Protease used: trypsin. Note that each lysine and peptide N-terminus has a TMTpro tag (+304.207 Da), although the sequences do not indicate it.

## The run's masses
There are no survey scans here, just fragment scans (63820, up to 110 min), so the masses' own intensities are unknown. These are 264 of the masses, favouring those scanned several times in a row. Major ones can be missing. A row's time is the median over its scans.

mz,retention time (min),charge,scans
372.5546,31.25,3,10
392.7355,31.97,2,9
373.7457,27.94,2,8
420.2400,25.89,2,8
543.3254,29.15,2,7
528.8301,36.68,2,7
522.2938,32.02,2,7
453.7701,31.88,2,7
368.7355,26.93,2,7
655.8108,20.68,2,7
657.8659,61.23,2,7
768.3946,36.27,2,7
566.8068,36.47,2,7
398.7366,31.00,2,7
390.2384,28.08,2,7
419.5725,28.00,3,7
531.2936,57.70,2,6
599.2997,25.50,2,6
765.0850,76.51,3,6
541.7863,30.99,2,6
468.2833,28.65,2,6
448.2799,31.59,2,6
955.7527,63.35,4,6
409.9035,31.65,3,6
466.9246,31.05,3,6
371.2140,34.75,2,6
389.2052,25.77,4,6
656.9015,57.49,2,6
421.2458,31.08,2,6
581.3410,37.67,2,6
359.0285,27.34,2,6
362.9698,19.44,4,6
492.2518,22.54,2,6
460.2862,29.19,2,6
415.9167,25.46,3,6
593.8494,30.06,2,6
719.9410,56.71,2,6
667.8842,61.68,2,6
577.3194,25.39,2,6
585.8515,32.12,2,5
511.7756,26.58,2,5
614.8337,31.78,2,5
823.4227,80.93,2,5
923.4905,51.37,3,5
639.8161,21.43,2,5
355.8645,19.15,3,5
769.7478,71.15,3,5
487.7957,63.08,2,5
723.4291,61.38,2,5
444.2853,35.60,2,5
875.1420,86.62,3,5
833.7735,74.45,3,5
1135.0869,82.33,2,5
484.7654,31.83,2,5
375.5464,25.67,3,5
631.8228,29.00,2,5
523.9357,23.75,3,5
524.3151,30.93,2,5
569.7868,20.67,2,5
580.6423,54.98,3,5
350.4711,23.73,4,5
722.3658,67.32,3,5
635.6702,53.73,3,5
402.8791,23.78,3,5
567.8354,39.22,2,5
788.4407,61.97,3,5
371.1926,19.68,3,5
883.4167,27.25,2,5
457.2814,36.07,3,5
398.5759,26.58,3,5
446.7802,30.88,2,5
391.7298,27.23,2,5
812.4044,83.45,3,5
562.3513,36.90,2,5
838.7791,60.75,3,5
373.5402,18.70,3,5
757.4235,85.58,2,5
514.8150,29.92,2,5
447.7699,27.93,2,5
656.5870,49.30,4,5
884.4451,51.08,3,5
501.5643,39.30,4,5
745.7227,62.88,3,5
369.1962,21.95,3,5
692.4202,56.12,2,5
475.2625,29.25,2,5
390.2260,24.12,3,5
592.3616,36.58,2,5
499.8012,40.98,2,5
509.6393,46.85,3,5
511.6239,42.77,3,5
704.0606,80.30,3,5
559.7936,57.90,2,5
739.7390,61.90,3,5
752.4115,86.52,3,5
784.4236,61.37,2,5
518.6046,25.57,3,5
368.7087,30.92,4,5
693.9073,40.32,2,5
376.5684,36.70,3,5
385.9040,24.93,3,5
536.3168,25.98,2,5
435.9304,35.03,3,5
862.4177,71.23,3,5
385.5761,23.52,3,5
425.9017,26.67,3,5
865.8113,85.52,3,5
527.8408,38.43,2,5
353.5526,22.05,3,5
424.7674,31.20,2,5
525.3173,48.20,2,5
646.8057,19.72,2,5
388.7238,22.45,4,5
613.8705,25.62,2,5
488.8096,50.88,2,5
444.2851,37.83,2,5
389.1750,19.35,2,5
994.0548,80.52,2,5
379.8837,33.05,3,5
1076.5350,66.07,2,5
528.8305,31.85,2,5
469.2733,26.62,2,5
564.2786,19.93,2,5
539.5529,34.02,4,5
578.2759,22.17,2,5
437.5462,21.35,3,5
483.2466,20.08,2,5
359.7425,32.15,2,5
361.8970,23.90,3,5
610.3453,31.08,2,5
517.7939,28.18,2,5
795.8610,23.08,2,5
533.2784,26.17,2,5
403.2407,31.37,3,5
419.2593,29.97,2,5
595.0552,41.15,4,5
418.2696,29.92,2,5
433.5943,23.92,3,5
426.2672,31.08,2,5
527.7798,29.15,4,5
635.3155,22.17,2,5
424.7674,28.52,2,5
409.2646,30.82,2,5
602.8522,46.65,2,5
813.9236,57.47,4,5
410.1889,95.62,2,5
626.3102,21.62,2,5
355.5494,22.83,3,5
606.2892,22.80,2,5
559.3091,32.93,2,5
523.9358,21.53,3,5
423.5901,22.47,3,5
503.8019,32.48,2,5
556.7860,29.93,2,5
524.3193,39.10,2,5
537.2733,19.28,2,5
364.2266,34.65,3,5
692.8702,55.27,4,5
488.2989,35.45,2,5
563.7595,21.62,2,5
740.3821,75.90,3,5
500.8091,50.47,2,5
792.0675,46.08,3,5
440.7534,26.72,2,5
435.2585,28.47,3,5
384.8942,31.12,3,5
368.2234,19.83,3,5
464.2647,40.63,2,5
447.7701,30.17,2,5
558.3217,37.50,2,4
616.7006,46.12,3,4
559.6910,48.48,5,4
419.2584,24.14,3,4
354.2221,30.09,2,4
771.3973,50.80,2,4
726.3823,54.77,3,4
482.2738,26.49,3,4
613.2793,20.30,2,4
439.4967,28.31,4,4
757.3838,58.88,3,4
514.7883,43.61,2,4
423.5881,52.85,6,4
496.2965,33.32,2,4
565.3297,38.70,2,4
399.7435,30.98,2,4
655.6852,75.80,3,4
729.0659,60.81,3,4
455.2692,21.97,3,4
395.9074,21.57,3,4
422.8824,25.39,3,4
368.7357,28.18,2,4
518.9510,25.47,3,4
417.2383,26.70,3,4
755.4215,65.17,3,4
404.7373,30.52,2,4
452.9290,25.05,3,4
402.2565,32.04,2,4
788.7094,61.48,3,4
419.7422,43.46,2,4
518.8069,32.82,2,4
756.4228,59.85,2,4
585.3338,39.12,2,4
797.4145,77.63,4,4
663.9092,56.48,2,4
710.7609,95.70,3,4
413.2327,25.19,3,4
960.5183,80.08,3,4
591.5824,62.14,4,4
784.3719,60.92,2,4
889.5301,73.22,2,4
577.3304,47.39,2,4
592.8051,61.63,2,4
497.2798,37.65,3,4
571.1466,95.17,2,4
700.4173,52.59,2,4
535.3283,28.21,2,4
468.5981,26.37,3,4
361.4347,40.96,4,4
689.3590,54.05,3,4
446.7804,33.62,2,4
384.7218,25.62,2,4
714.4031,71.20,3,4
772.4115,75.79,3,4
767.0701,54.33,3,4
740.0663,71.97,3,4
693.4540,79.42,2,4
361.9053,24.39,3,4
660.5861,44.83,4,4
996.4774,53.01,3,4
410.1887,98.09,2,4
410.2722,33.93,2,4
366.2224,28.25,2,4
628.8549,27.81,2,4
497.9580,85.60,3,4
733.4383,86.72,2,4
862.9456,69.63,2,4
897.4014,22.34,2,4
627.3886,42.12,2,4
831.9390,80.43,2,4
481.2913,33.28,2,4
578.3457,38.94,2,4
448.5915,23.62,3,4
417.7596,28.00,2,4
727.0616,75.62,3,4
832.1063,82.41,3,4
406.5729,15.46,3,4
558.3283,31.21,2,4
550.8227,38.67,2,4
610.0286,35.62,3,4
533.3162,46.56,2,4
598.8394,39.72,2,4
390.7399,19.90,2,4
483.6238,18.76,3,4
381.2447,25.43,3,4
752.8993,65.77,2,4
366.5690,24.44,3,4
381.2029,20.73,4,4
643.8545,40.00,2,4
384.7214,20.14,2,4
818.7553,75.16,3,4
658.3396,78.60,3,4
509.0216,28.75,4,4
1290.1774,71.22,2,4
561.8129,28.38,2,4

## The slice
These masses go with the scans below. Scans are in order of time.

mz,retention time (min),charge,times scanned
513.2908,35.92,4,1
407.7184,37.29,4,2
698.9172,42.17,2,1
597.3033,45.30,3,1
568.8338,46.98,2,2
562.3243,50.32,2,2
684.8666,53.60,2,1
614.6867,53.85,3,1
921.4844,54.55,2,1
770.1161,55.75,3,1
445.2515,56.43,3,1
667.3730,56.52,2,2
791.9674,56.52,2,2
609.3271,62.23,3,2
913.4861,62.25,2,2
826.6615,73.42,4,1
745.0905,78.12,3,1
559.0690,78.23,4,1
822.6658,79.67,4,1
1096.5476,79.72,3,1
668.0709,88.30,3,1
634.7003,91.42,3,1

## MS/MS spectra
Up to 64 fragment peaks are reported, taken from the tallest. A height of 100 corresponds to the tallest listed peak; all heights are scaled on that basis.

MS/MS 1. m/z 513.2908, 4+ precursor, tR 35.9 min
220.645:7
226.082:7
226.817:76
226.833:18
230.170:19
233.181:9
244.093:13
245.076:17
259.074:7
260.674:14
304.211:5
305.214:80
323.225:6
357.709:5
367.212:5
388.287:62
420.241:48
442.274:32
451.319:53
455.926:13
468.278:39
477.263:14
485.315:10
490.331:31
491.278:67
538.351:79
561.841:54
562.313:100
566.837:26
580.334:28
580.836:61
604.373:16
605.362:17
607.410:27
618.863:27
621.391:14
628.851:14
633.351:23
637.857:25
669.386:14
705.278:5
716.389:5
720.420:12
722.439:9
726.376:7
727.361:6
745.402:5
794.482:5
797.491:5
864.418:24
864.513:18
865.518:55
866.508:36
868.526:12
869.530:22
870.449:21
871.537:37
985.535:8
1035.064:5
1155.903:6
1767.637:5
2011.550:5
Explained peaks:
m/z 260.674: y2-H2O^2+
m/z 305.214: intact tag
m/z 420.241: b1
m/z 451.319: y1
m/z 491.278: b2
m/z 538.351: y2
m/z 561.841: b6^2+
m/z 562.313: b3
m/z 604.373: internal-GKN
m/z 618.863: b7^2+
m/z 621.391: y3-CH4SO
m/z 633.351: b4
Interpretation: DAAAGKNEM(+15.99)SK
Posterior probability: 0.99
Alternative assignments: none

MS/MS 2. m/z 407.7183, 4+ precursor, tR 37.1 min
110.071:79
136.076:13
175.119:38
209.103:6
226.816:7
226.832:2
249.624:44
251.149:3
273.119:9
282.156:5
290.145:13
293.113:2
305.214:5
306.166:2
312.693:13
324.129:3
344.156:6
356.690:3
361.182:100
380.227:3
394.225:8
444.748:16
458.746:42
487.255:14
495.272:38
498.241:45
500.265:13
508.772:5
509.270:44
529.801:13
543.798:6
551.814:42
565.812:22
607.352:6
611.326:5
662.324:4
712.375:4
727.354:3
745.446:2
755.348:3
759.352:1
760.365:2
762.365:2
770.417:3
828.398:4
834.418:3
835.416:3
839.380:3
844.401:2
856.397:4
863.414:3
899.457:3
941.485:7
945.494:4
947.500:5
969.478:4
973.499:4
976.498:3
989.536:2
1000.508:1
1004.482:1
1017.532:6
Explained peaks:
m/z 110.071: imm(H)
m/z 136.076: imm(Y)
m/z 175.119: y1
m/z 209.103: internal-HA
m/z 249.624: y4^2+
m/z 251.149: internal-LH
m/z 273.119: y2-NH3
m/z 290.145: y2
m/z 293.113: internal-YE
m/z 305.214: intact tag
m/z 306.166: y5^2+
m/z 312.693: b2^2+
m/z 324.129: internal-HAD
m/z 344.156: y3-NH3
m/z 356.690: y6^2+
m/z 361.182: y3
m/z 394.225: b3^2+
m/z 458.746: b4^2+
m/z 498.241: y4
m/z 500.265: b5-H2O^2+
m/z 509.270: b5^2+
m/z 565.812: b6^2+
m/z 607.352: b2-NH3
m/z 611.326: y5
m/z 712.375: y6
m/z 770.417: b3-NH3
m/z 899.457: b4-NH3
m/z 989.536: a5
m/z 1000.508: b5-NH3
m/z 1004.482: y8
m/z 1017.532: b5
Interpretation: YRYETLHADR
Posterior probability: 0.99
Alternative assignments: none

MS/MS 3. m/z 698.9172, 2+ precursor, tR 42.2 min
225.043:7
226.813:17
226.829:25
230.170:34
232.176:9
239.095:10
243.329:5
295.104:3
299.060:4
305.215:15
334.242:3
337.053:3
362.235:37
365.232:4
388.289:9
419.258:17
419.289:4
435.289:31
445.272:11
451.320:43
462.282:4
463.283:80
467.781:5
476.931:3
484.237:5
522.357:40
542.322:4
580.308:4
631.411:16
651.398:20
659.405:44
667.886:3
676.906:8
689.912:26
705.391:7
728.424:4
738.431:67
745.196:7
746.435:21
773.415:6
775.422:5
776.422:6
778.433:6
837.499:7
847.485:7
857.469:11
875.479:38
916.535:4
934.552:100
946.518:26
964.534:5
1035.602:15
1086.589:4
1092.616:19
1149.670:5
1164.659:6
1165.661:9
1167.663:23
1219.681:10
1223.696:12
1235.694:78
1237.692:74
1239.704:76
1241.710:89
Explained peaks:
m/z 305.215: intact tag
m/z 334.242: a1
m/z 362.235: b1
m/z 419.258: y5^2+
m/z 435.289: a2
m/z 445.272: b2-H2O
m/z 451.320: y1
m/z 463.283: b2
m/z 467.781: y6^2+
m/z 484.237: internal-PVSEA
m/z 522.357: y2
m/z 542.322: b3-H2O
m/z 631.411: a4
m/z 651.398: y3
m/z 659.405: b4
m/z 689.912: p-H2O^2+
m/z 728.424: b5-H2O
m/z 738.431: y4
m/z 746.435: b5
m/z 837.499: y5
m/z 847.485: a6
m/z 857.469: b6-H2O
m/z 875.479: b6
m/z 916.535: y6-H2O
m/z 934.552: y6
m/z 946.518: b7
m/z 1035.602: y7
Interpretation: GTPVSEAK
Posterior probability: 0.99
Alternative assignments: none

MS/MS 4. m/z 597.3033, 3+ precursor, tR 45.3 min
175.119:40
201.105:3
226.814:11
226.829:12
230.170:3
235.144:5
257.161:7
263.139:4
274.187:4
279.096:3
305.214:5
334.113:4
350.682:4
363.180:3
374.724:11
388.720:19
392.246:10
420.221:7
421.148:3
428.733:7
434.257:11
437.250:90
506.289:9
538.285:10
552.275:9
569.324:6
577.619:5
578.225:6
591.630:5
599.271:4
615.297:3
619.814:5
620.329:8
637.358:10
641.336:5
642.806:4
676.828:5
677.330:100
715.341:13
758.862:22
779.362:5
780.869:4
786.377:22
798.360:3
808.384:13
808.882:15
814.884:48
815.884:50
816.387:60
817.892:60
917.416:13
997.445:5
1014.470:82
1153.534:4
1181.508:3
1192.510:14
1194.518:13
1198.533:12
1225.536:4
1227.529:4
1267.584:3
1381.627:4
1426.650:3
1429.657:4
Explained peaks:
m/z 175.119: y1
m/z 235.144: internal-YV-CO
m/z 257.161: y2-NH3
m/z 263.139: internal-YV
m/z 274.187: y2
m/z 279.096: internal-YD
m/z 305.214: intact tag
m/z 388.720: b4^2+
m/z 392.246: b1
m/z 420.221: y3-NH3
m/z 428.733: b5-NH3^2+
m/z 437.250: y3
m/z 506.289: b2
m/z 538.285: b7^2+
m/z 552.275: y4
m/z 578.225: internal-PMAYD
m/z 591.630: p-NH3^3+
m/z 619.814: b8^2+
m/z 620.329: b3
m/z 642.806: y10^2+
m/z 677.330: b9^2+
m/z 715.341: y5
m/z 758.862: b10^2+
m/z 786.377: y6
m/z 917.416: y7
m/z 997.445: y8-NH3
m/z 1014.470: y8
m/z 1153.534: y9-NH3
m/z 1267.584: y10-NH3
m/z 1381.627: y11-NH3
Interpretation: SNNRPMAYDYVR
Posterior probability: 0.99
Alternative assignments: none

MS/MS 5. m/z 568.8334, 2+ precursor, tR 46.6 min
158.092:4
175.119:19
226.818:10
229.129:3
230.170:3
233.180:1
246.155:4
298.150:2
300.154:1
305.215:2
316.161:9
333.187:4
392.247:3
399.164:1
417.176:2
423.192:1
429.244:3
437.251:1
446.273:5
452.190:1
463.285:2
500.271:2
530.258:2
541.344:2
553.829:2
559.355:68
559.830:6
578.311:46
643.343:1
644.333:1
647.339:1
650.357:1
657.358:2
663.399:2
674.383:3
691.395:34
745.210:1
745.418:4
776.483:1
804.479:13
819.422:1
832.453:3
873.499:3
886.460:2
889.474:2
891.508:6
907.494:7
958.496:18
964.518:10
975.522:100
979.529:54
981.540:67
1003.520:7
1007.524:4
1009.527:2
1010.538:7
Explained peaks:
m/z 158.092: y1-NH3
m/z 175.119: y1
m/z 229.129: y2-NH3
m/z 246.155: y2
m/z 300.154: internal-ADI
m/z 305.215: intact tag
m/z 316.161: y3-NH3
m/z 333.187: y3
m/z 392.247: b1
m/z 429.244: y4-NH3
m/z 446.273: y4
m/z 463.285: b2
m/z 541.344: y5-H2O
m/z 559.355: y5
m/z 559.830: p-H2O^2+
m/z 578.311: b3
m/z 657.358: y6-NH3
m/z 663.399: a4
m/z 674.383: y6
m/z 691.395: b4
m/z 745.418: y7
m/z 776.483: a5
m/z 804.479: b5
m/z 873.499: b6-H2O
m/z 891.508: b6
Interpretation: SADIISAR
Posterior probability: 0.99
Alternative assignments: none

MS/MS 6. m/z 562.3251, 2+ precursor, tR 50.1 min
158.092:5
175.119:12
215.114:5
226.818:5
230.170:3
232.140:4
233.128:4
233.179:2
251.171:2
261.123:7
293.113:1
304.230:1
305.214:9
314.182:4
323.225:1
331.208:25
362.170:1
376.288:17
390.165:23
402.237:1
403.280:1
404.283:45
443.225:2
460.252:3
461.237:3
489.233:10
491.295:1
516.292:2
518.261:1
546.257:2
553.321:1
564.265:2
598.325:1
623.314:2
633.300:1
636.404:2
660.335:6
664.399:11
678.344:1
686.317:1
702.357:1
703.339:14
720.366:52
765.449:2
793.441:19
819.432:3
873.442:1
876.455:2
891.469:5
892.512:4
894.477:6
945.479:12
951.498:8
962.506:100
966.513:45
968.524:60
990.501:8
Explained peaks:
m/z 158.092: y1-NH3
m/z 175.119: y1
m/z 215.114: y2-NH3
m/z 232.140: y2
m/z 305.214: intact tag
m/z 314.182: y3-NH3
m/z 331.208: y3
m/z 376.288: a1
m/z 390.165: internal-PYE
m/z 404.283: b1
m/z 443.225: y4-NH3
m/z 460.252: y4
m/z 489.233: internal-PYEV
m/z 546.257: internal-PYEVG
m/z 553.321: p-H2O^2+
m/z 623.314: y5
m/z 636.404: a3
m/z 664.399: b3
m/z 702.357: y6-H2O
m/z 703.339: y6-NH3
m/z 720.366: y6
m/z 765.449: a4
m/z 793.441: b4
m/z 892.512: b5
Interpretation: VPYEVGR
Posterior probability: 0.99
Alternative assignments: none

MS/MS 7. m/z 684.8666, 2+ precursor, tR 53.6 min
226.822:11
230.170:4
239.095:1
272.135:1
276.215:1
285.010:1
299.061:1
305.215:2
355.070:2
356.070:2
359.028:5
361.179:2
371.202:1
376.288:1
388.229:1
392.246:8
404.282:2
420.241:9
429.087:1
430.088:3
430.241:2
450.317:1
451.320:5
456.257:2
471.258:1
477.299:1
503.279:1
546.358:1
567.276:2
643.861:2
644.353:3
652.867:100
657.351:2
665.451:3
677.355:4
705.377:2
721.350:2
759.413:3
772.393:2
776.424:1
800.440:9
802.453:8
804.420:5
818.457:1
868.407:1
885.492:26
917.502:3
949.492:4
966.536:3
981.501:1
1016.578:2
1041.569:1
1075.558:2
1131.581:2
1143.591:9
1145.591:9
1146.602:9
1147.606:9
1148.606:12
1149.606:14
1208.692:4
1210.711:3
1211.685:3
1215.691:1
Explained peaks:
m/z 272.135: y2-NH3
m/z 305.215: intact tag
m/z 371.202: y3-NH3
m/z 388.229: y3
m/z 392.246: a1
m/z 420.241: b1
m/z 503.279: b2-CH4SO
m/z 567.276: b2
m/z 652.867: p-CH4SO^2+
m/z 657.351: b4-CH4SO
m/z 721.350: b4
m/z 802.453: y7
m/z 804.420: b5-CH4SO
m/z 885.492: y8-CH4SO
m/z 917.502: b6-CH4SO
m/z 949.492: y8
m/z 981.501: b6
m/z 1016.578: b7-CH4SO
Interpretation: DM(+15.99)PGFIVNR
Posterior probability: 0.90
Alternative assignments: none

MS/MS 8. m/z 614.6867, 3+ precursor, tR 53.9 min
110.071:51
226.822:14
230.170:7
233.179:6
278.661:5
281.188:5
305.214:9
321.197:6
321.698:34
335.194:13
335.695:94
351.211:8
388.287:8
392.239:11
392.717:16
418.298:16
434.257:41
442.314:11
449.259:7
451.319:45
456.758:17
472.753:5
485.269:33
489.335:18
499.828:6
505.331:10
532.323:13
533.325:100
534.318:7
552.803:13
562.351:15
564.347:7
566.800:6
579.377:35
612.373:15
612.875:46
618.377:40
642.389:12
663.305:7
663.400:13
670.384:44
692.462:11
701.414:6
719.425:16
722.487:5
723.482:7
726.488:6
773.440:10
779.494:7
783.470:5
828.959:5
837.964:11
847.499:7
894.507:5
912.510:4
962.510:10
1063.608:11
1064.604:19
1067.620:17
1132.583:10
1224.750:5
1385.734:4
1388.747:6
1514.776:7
Explained peaks:
m/z 305.214: intact tag
m/z 418.298: b1
m/z 451.319: y1
m/z 489.335: b2
m/z 562.351: y2-NH3
m/z 579.377: y2
m/z 618.377: b3
m/z 692.462: y3
m/z 701.414: b4-H2O
m/z 719.425: b4
m/z 779.494: y4
m/z 962.510: b6
m/z 1132.583: b8-H2O
Interpretation: IAETQDTSLQK
Posterior probability: 0.99
Alternative assignments: none
Probable second peptide in the scan: EVHIEGYTPEDKK/4 at m/z 615.10, with b2 533.325, b3 670.384, b4 783.470, b5 912.510, y5 1224.750

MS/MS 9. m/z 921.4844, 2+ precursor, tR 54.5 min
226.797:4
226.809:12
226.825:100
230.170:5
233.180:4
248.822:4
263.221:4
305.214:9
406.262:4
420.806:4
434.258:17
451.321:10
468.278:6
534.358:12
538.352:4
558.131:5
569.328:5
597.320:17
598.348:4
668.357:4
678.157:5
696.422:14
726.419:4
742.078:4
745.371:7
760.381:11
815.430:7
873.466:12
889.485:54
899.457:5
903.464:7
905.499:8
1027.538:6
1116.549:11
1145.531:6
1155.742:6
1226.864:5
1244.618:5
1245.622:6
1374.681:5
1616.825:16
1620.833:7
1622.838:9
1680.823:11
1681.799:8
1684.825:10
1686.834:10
Explained peaks:
m/z 305.214: intact tag
m/z 406.262: a1
m/z 434.258: b1
m/z 451.321: y1
m/z 534.358: y2-CH4SO
m/z 569.328: a2
m/z 597.320: b2
m/z 598.348: y2
m/z 726.419: y3
m/z 760.381: b3
m/z 873.466: b4
m/z 889.485: p-CH4SO^2+
m/z 905.499: y5-CH4SO
m/z 1116.549: b6
m/z 1244.618: b7
m/z 1245.622: b7 13C
Interpretation: EYYLNEQM(+15.99)K
Posterior probability: 0.99
Alternative assignments: none

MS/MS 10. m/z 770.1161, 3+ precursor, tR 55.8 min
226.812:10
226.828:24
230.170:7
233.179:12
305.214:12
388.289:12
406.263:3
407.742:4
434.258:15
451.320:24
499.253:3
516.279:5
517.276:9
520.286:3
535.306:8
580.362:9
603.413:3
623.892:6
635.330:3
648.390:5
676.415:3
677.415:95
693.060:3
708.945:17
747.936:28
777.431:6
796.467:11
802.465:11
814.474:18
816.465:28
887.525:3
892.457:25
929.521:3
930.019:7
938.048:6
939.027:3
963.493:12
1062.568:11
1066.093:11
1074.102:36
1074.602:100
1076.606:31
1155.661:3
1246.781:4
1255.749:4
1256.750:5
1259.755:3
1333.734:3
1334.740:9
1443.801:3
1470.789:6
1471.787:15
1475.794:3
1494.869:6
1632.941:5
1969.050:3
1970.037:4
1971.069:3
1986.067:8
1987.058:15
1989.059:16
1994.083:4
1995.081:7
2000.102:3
Explained peaks:
m/z 305.214: intact tag
m/z 406.263: a1
m/z 407.742: y4^2+
m/z 434.258: b1
m/z 451.320: y1
m/z 535.306: b2
m/z 580.362: y2
m/z 603.413: internal-AVK
m/z 623.892: y5^2+
m/z 648.390: b3
m/z 677.415: y3
m/z 708.945: y7^2+
m/z 747.936: b8^2+
m/z 777.431: b4
m/z 796.467: y4-H2O
m/z 814.474: y4
m/z 816.465: b9^2+
m/z 887.525: y10^2+
m/z 892.457: b5
m/z 929.521: b11^2+
m/z 938.048: y11^2+
m/z 963.493: b6
m/z 1062.568: b7
m/z 1246.781: y5
m/z 1494.869: b8
Interpretation: ETLEDAVKHPEK
Posterior probability: 0.99
Alternative assignments: none

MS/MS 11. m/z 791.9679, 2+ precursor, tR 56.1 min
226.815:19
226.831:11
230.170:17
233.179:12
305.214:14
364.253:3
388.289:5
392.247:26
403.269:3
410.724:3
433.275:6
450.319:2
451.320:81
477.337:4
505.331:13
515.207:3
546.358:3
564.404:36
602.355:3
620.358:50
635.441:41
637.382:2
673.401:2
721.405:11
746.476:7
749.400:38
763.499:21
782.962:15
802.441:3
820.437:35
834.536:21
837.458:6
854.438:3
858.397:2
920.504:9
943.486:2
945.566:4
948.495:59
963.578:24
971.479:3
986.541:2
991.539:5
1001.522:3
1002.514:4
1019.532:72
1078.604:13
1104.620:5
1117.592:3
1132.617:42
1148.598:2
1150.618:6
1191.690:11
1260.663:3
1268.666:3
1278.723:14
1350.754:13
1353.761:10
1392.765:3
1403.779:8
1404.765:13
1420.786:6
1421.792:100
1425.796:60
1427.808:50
Explained peaks:
m/z 305.214: intact tag
m/z 364.253: a1
m/z 392.247: b1
m/z 451.320: y1
m/z 477.337: a2
m/z 505.331: b2
m/z 564.404: y2
m/z 620.358: b3
m/z 635.441: y3
m/z 721.405: a4
m/z 746.476: y4-NH3
m/z 749.400: b4
m/z 763.499: y4
m/z 782.962: p-H2O^2+
m/z 820.437: b5
m/z 834.536: y5
m/z 920.504: a6
m/z 945.566: y6-H2O
m/z 948.495: b6
m/z 963.578: y6
m/z 991.539: a7
m/z 1001.522: b7-H2O
m/z 1002.514: b7-NH3
m/z 1019.532: b7
m/z 1078.604: y7
m/z 1104.620: a8
m/z 1132.617: b8
m/z 1191.690: y8
Interpretation: SLDEAQAIK
Posterior probability: 0.99
Alternative assignments: none

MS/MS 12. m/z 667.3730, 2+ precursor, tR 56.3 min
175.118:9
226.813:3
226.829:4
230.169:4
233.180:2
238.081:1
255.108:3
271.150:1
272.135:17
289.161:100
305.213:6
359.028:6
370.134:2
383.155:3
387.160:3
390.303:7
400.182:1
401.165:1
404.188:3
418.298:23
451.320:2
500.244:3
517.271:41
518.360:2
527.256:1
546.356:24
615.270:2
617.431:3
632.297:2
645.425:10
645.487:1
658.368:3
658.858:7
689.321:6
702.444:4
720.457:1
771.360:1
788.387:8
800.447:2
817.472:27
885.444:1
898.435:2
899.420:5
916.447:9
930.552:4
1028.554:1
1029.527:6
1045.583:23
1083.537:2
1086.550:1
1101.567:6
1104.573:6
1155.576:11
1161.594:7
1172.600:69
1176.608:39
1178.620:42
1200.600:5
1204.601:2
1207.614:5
Explained peaks:
m/z 175.118: y1
m/z 271.150: y2-H2O
m/z 272.135: y2-NH3
m/z 289.161: y2
m/z 305.213: intact tag
m/z 387.160: y3-NH3
m/z 390.303: a1
m/z 400.182: internal-QVGD
m/z 401.165: internal-GDLD
m/z 404.188: y3
m/z 418.298: b1
m/z 500.244: y4-NH3
m/z 517.271: y4
m/z 518.360: a2
m/z 546.356: b2
m/z 615.270: y5-NH3
m/z 617.431: a3
m/z 632.297: y5
m/z 645.425: b3
m/z 658.368: p-H2O^2+
m/z 658.858: p-NH3^2+
m/z 689.321: y6
m/z 702.444: b4
m/z 771.360: y7-NH3
m/z 788.387: y7
m/z 800.447: b5-NH3
m/z 817.472: b5
m/z 898.435: y8-H2O
m/z 899.420: y8-NH3
m/z 916.447: y8
m/z 930.552: b6
m/z 1028.554: b7-NH3
m/z 1045.583: b7
Interpretation: LQVGDLDNR
Posterior probability: 0.99
Alternative assignments: none

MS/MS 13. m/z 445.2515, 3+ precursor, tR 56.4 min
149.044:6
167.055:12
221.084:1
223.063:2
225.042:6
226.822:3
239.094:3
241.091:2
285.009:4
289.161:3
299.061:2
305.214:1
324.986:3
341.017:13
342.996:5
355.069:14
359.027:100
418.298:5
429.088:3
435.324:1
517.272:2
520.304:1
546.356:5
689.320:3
The same neutral mass as scan 12, in a different charge state and at about the same time. Shared peaks include that scan's b1, b2, y2, y4 and y6.
Explained peaks:
m/z 289.161: y2
m/z 305.214: intact tag
m/z 418.298: b1
m/z 517.272: y4
m/z 546.356: b2
m/z 689.320: y6
Interpretation: LQVGDLDNR
Posterior probability: 0.90
Alternative assignments: none

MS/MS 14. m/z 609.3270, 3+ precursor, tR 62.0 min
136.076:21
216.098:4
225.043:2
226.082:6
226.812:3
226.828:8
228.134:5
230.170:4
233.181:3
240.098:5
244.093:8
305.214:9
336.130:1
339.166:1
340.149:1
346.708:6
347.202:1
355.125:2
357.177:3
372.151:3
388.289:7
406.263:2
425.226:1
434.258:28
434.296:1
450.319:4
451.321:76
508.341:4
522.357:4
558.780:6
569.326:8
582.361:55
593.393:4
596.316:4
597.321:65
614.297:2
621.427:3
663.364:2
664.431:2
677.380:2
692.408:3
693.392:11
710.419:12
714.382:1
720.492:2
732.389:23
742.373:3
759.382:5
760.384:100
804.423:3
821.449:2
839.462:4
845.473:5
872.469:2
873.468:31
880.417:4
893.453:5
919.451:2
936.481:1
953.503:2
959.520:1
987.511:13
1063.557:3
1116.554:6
Relative to scan 9, the neutral mass is about 16.00 Da lighter. Recurring here: scan 9's b1, b2, b3, b4, b6 and y1. Shifted by that mass: scan 9's y2 to 582.361, y3 to 710.419.
Explained peaks:
m/z 136.076: imm(Y)
m/z 216.098: internal-NE-CO
m/z 226.082: internal-NE-H2O
m/z 228.134: internal-LN
m/z 244.093: internal-NE
m/z 305.214: intact tag
m/z 339.166: internal-LNE-H2O
m/z 347.202: y3-NH3^2+
m/z 357.177: internal-LNE
m/z 372.151: internal-NEQ
m/z 406.263: a1
m/z 434.258: b1
m/z 434.296: y1-NH3
m/z 451.321: y1
m/z 569.326: a2
m/z 582.361: y2
m/z 597.321: b2
m/z 692.408: y3-H2O
m/z 693.392: y3-NH3
m/z 710.419: y3
m/z 732.389: a3
m/z 742.373: b3-H2O
m/z 760.384: b3
m/z 821.449: y4-H2O
m/z 839.462: y4
m/z 845.473: a4
m/z 873.468: b4
m/z 936.481: y5-NH3
m/z 953.503: y5
m/z 959.520: a5
m/z 987.511: b5
m/z 1116.554: b6
Interpretation: EYYLNEQMK
Posterior probability: 0.99
Alternative assignments: none
Probable second peptide in the scan: DVSATDLGVAAAK/3 at m/z 609.36, with y2 522.357, y3 593.393, y4 664.431, b4 677.380, b6 893.453, b8 1063.557

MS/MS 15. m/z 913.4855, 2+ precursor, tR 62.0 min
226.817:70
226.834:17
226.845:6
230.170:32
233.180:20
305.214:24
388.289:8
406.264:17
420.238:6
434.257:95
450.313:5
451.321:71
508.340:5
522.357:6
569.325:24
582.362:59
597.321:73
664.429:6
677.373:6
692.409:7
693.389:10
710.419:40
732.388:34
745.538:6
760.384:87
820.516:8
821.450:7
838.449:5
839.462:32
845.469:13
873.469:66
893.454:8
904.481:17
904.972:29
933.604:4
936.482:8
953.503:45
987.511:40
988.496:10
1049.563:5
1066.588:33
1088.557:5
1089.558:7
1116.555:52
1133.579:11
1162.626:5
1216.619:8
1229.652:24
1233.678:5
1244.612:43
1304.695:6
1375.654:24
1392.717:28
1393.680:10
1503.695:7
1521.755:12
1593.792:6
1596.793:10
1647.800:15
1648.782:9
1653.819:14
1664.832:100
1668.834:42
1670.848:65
Same neutral mass as scan 14, in a different charge state and at about the same time. Shared peaks include scan 14's b4, b5, b6, y1, y2, y3, y4 and y5.
Explained peaks:
m/z 305.214: intact tag
m/z 406.264: a1
m/z 420.238: y4^2+
m/z 434.257: b1
m/z 451.321: y1
m/z 569.325: a2
m/z 582.362: y2
m/z 597.321: b2
m/z 692.409: y3-H2O
m/z 693.389: y3-NH3
m/z 710.419: y3
m/z 732.388: a3
m/z 760.384: b3
m/z 821.450: y4-H2O
m/z 839.462: y4
m/z 845.469: a4
m/z 873.469: b4
m/z 904.481: p-H2O^2+
m/z 904.972: p-NH3^2+
m/z 936.482: y5-NH3
m/z 953.503: y5
m/z 987.511: b5
m/z 1049.563: y6-NH3
m/z 1066.588: y6
m/z 1088.557: a6
m/z 1089.558: a6 13C
m/z 1116.555: b6
m/z 1216.619: a7
m/z 1229.652: y7
m/z 1244.612: b7
m/z 1375.654: b8
m/z 1392.717: y8
Interpretation: EYYLNEQMK
Posterior probability: 0.99
Alternative assignments: none
Probable second peptide in the scan: DVSATDLGVAAAK/2 at m/z 913.53, with y2 522.357, y4 664.429, b6 893.454, y7 933.604, b9 1162.626, b11 1304.695

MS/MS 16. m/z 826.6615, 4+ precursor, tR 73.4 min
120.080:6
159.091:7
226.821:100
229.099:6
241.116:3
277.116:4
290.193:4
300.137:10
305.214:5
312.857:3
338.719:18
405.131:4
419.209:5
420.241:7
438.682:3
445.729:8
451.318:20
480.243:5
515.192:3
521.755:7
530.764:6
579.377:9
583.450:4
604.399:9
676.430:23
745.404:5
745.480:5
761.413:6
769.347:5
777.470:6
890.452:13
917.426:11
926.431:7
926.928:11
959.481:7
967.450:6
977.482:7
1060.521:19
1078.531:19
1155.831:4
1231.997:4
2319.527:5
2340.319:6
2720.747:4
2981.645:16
Explained peaks:
m/z 120.080: imm(F)
m/z 159.091: imm(W)
m/z 290.193: y2^2+
m/z 305.214: intact tag
m/z 338.719: y3^2+
m/z 420.241: b1
m/z 451.318: y1
m/z 579.377: y2
m/z 676.430: y3
m/z 769.347: b10^2+
m/z 777.470: y4
m/z 917.426: b13-H2O^2+
m/z 926.431: b13^2+
m/z 926.928: b13^2+ 13C
m/z 967.450: b14-NH3^2+
Interpretation: DQM(+15.99)PVRDMEDNVTVWNFETPQK
Posterior probability: 0.55
Alternative assignments: DQMPVRDM(+15.99)EDNVTVWNFETPQK, 0.35
The doubt is over which residue is modified.

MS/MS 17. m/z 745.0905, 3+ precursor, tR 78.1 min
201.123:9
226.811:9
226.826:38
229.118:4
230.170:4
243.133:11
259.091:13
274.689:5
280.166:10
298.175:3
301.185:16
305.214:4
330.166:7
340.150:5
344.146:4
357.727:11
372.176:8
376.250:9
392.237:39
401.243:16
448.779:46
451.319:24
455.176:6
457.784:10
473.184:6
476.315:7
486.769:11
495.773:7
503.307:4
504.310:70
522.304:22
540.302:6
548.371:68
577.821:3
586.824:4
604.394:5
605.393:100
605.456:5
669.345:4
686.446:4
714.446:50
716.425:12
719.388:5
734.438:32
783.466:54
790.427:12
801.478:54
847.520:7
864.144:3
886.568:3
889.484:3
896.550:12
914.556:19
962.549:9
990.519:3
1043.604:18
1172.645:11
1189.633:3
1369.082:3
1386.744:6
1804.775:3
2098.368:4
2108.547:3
Explained peaks:
m/z 201.123: internal-LS
m/z 229.118: internal-EV
m/z 243.133: internal-IE
m/z 259.091: internal-EE
m/z 274.689: y2^2+
m/z 280.166: internal-PLS-H2O
m/z 298.175: internal-PLS
m/z 305.214: intact tag
m/z 330.166: internal-SIE
m/z 344.146: internal-EVD
m/z 372.176: internal-IEE
m/z 376.250: b1
m/z 451.319: y1
m/z 473.184: internal-EEVD
m/z 476.315: a3
m/z 504.310: b3
m/z 522.304: y7-H2O^2+
m/z 540.302: internal-PLSIE
m/z 548.371: y2
m/z 586.824: y8-H2O^2+
m/z 605.393: y3
m/z 669.345: internal-PLSIEE
m/z 686.446: a5
m/z 714.446: b5
m/z 716.425: y4-H2O
m/z 734.438: y4
m/z 783.466: b6-H2O
m/z 801.478: b6
m/z 847.520: y5
m/z 886.568: a7
m/z 896.550: b7-H2O
m/z 914.556: b7
m/z 962.549: y6
m/z 1043.604: b8
m/z 1172.645: b9
m/z 1386.744: b11
Interpretation: AGAPLSIEEVDLEGPK
Posterior probability: 0.99
Alternative assignments: none

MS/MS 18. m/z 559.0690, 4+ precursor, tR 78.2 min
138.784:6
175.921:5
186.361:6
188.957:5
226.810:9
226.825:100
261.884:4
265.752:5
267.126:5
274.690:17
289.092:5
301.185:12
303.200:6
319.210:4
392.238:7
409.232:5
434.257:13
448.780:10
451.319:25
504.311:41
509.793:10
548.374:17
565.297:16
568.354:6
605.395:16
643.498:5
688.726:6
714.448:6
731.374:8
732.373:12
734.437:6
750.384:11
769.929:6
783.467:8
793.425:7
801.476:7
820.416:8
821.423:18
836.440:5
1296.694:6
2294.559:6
Same neutral mass as scan 17, at another charge and at about the same time. Recurring here: scan 17's b3, b5, b6, y1, y2, y2^2+, y3 and y4.
Explained peaks:
m/z 274.690: y2^2+
m/z 303.200: y3^2+
m/z 451.319: y1
m/z 504.311: b3
m/z 548.374: y2
m/z 605.395: y3
m/z 714.448: b5
m/z 734.437: y4
m/z 783.467: b6-H2O
m/z 801.476: b6
Interpretation: AGAPLSIEEVDLEGPK
Posterior probability: 0.90
Alternative assignments: none

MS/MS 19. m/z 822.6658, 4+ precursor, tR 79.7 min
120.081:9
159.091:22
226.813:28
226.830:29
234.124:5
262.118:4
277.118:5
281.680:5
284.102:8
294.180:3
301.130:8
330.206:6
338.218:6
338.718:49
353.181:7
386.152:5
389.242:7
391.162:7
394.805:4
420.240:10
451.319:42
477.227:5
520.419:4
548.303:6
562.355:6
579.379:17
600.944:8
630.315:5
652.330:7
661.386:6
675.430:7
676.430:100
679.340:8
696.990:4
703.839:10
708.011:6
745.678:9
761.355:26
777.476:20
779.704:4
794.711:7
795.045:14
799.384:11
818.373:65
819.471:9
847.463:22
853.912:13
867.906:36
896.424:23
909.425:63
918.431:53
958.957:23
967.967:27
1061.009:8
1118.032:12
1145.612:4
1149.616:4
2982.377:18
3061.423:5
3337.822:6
Explained peaks:
m/z 120.081: imm(F)
m/z 159.091: imm(W)
m/z 234.124: internal-NF-CO
m/z 262.118: internal-NF
m/z 277.118: internal-FE
m/z 281.680: y2-NH3^2+
m/z 301.130: internal-WN
m/z 330.206: y3-NH3^2+
m/z 338.718: y3^2+
m/z 389.242: y4^2+
m/z 391.162: internal-NFE
m/z 420.240: b1
m/z 451.319: y1
m/z 548.303: b2
m/z 562.355: y2-NH3
m/z 579.379: y2
m/z 630.315: b8-H2O^2+
m/z 676.430: y3
m/z 679.340: b3
m/z 703.839: b9^2+
m/z 761.355: b10^2+
m/z 777.476: y4
m/z 818.373: b11^2+
m/z 867.906: b12^2+
m/z 909.425: b13-H2O^2+
m/z 918.431: b13^2+
m/z 958.957: b14-H2O^2+
m/z 967.967: b14^2+
m/z 1061.009: b15^2+
m/z 1118.032: b16^2+
m/z 1149.616: y7-H2O
Interpretation: DQMPVRDMEDNVTVWNFETPQK
Posterior probability: 0.99
Alternative assignments: none

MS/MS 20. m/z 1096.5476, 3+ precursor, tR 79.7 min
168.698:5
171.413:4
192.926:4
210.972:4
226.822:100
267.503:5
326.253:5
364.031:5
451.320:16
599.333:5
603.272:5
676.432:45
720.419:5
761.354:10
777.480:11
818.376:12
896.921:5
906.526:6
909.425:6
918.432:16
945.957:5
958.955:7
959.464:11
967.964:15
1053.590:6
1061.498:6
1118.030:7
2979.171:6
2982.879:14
Same neutral mass as scan 19, at another charge and at about the same time. Shared peaks include scan 19's b10^2+, b11^2+, b13^2+, b14^2+, b16^2+, y1, y3 and y4.
Explained peaks:
m/z 451.320: y1
m/z 676.432: y3
m/z 761.354: b10^2+
m/z 777.480: y4
m/z 818.376: b11^2+
m/z 906.526: y5
m/z 909.425: b13-H2O^2+
m/z 918.432: b13^2+
m/z 958.955: b14-H2O^2+
m/z 959.464: b14-H2O^2+ 13C
m/z 967.964: b14^2+
m/z 1053.590: y6
m/z 1118.030: b16^2+
Interpretation: DQMPVRDMEDNVTVWNFETPQK
Posterior probability: 0.90
Alternative assignments: none

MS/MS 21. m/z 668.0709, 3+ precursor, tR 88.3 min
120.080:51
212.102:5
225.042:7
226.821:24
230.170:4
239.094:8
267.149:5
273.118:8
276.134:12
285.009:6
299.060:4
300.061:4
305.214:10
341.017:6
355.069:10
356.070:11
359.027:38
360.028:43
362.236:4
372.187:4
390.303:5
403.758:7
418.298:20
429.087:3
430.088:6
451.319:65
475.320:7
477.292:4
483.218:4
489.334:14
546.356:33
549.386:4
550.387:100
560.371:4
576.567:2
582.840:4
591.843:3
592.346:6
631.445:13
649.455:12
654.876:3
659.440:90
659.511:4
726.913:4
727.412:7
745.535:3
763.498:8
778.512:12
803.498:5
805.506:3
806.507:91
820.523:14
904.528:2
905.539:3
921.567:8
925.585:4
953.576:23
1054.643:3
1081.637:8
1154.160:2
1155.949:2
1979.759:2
Explained peaks:
m/z 120.080: imm(F)
m/z 273.118: internal-TGN
m/z 276.134: internal-FQ
m/z 305.214: intact tag
m/z 372.187: internal-TGNV
m/z 390.303: a1
m/z 418.298: b1
m/z 451.319: y1
m/z 489.334: b2
m/z 546.356: b3
m/z 550.387: y2
m/z 631.445: y3-H2O
m/z 649.455: y3
m/z 659.440: b4
m/z 763.498: y4
m/z 778.512: a5
m/z 803.498: y5-NH3
m/z 806.507: b5
m/z 820.523: y5
m/z 921.567: y6
m/z 925.585: a6
m/z 953.576: b6
m/z 1081.637: b7
Interpretation: IAGLFFQTGNVVK
Posterior probability: 0.99
Alternative assignments: none

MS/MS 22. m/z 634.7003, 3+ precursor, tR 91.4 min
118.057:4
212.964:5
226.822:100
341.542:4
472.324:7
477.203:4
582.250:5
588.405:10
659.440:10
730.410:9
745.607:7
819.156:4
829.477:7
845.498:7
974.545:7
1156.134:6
Explained peaks:
m/z 472.324: y4
m/z 588.405: b3
m/z 659.440: b4
m/z 730.410: y6
m/z 829.477: y7
m/z 845.498: b6
m/z 974.545: b7
Interpretation: IGLAADEVVEEALLR
Posterior probability: 0.99
Alternative assignments: none

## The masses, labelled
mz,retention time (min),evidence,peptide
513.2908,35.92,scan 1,DAAAGKNEM(+15.99)SK
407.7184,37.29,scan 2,YRYETLHADR
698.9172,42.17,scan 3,GTPVSEAK
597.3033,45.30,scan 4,SNNRPMAYDYVR
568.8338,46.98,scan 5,SADIISAR
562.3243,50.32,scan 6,VPYEVGR
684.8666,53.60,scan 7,DM(+15.99)PGFIVNR
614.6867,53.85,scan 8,IAETQDTSLQK
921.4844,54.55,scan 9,EYYLNEQM(+15.99)K
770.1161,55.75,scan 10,ETLEDAVKHPEK
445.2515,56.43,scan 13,LQVGDLDNR
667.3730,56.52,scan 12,LQVGDLDNR
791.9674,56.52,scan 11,SLDEAQAIK
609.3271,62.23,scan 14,EYYLNEQMK
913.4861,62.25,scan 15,EYYLNEQMK
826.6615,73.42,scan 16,DQM(+15.99)PVRDMEDNVTVWNFETPQK (site uncertain)
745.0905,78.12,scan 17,AGAPLSIEEVDLEGPK
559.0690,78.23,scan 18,AGAPLSIEEVDLEGPK
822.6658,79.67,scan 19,DQMPVRDMEDNVTVWNFETPQK
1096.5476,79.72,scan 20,DQMPVRDMEDNVTVWNFETPQK
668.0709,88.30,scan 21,IAGLFFQTGNVVK
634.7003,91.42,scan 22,IGLAADEVVEEALLR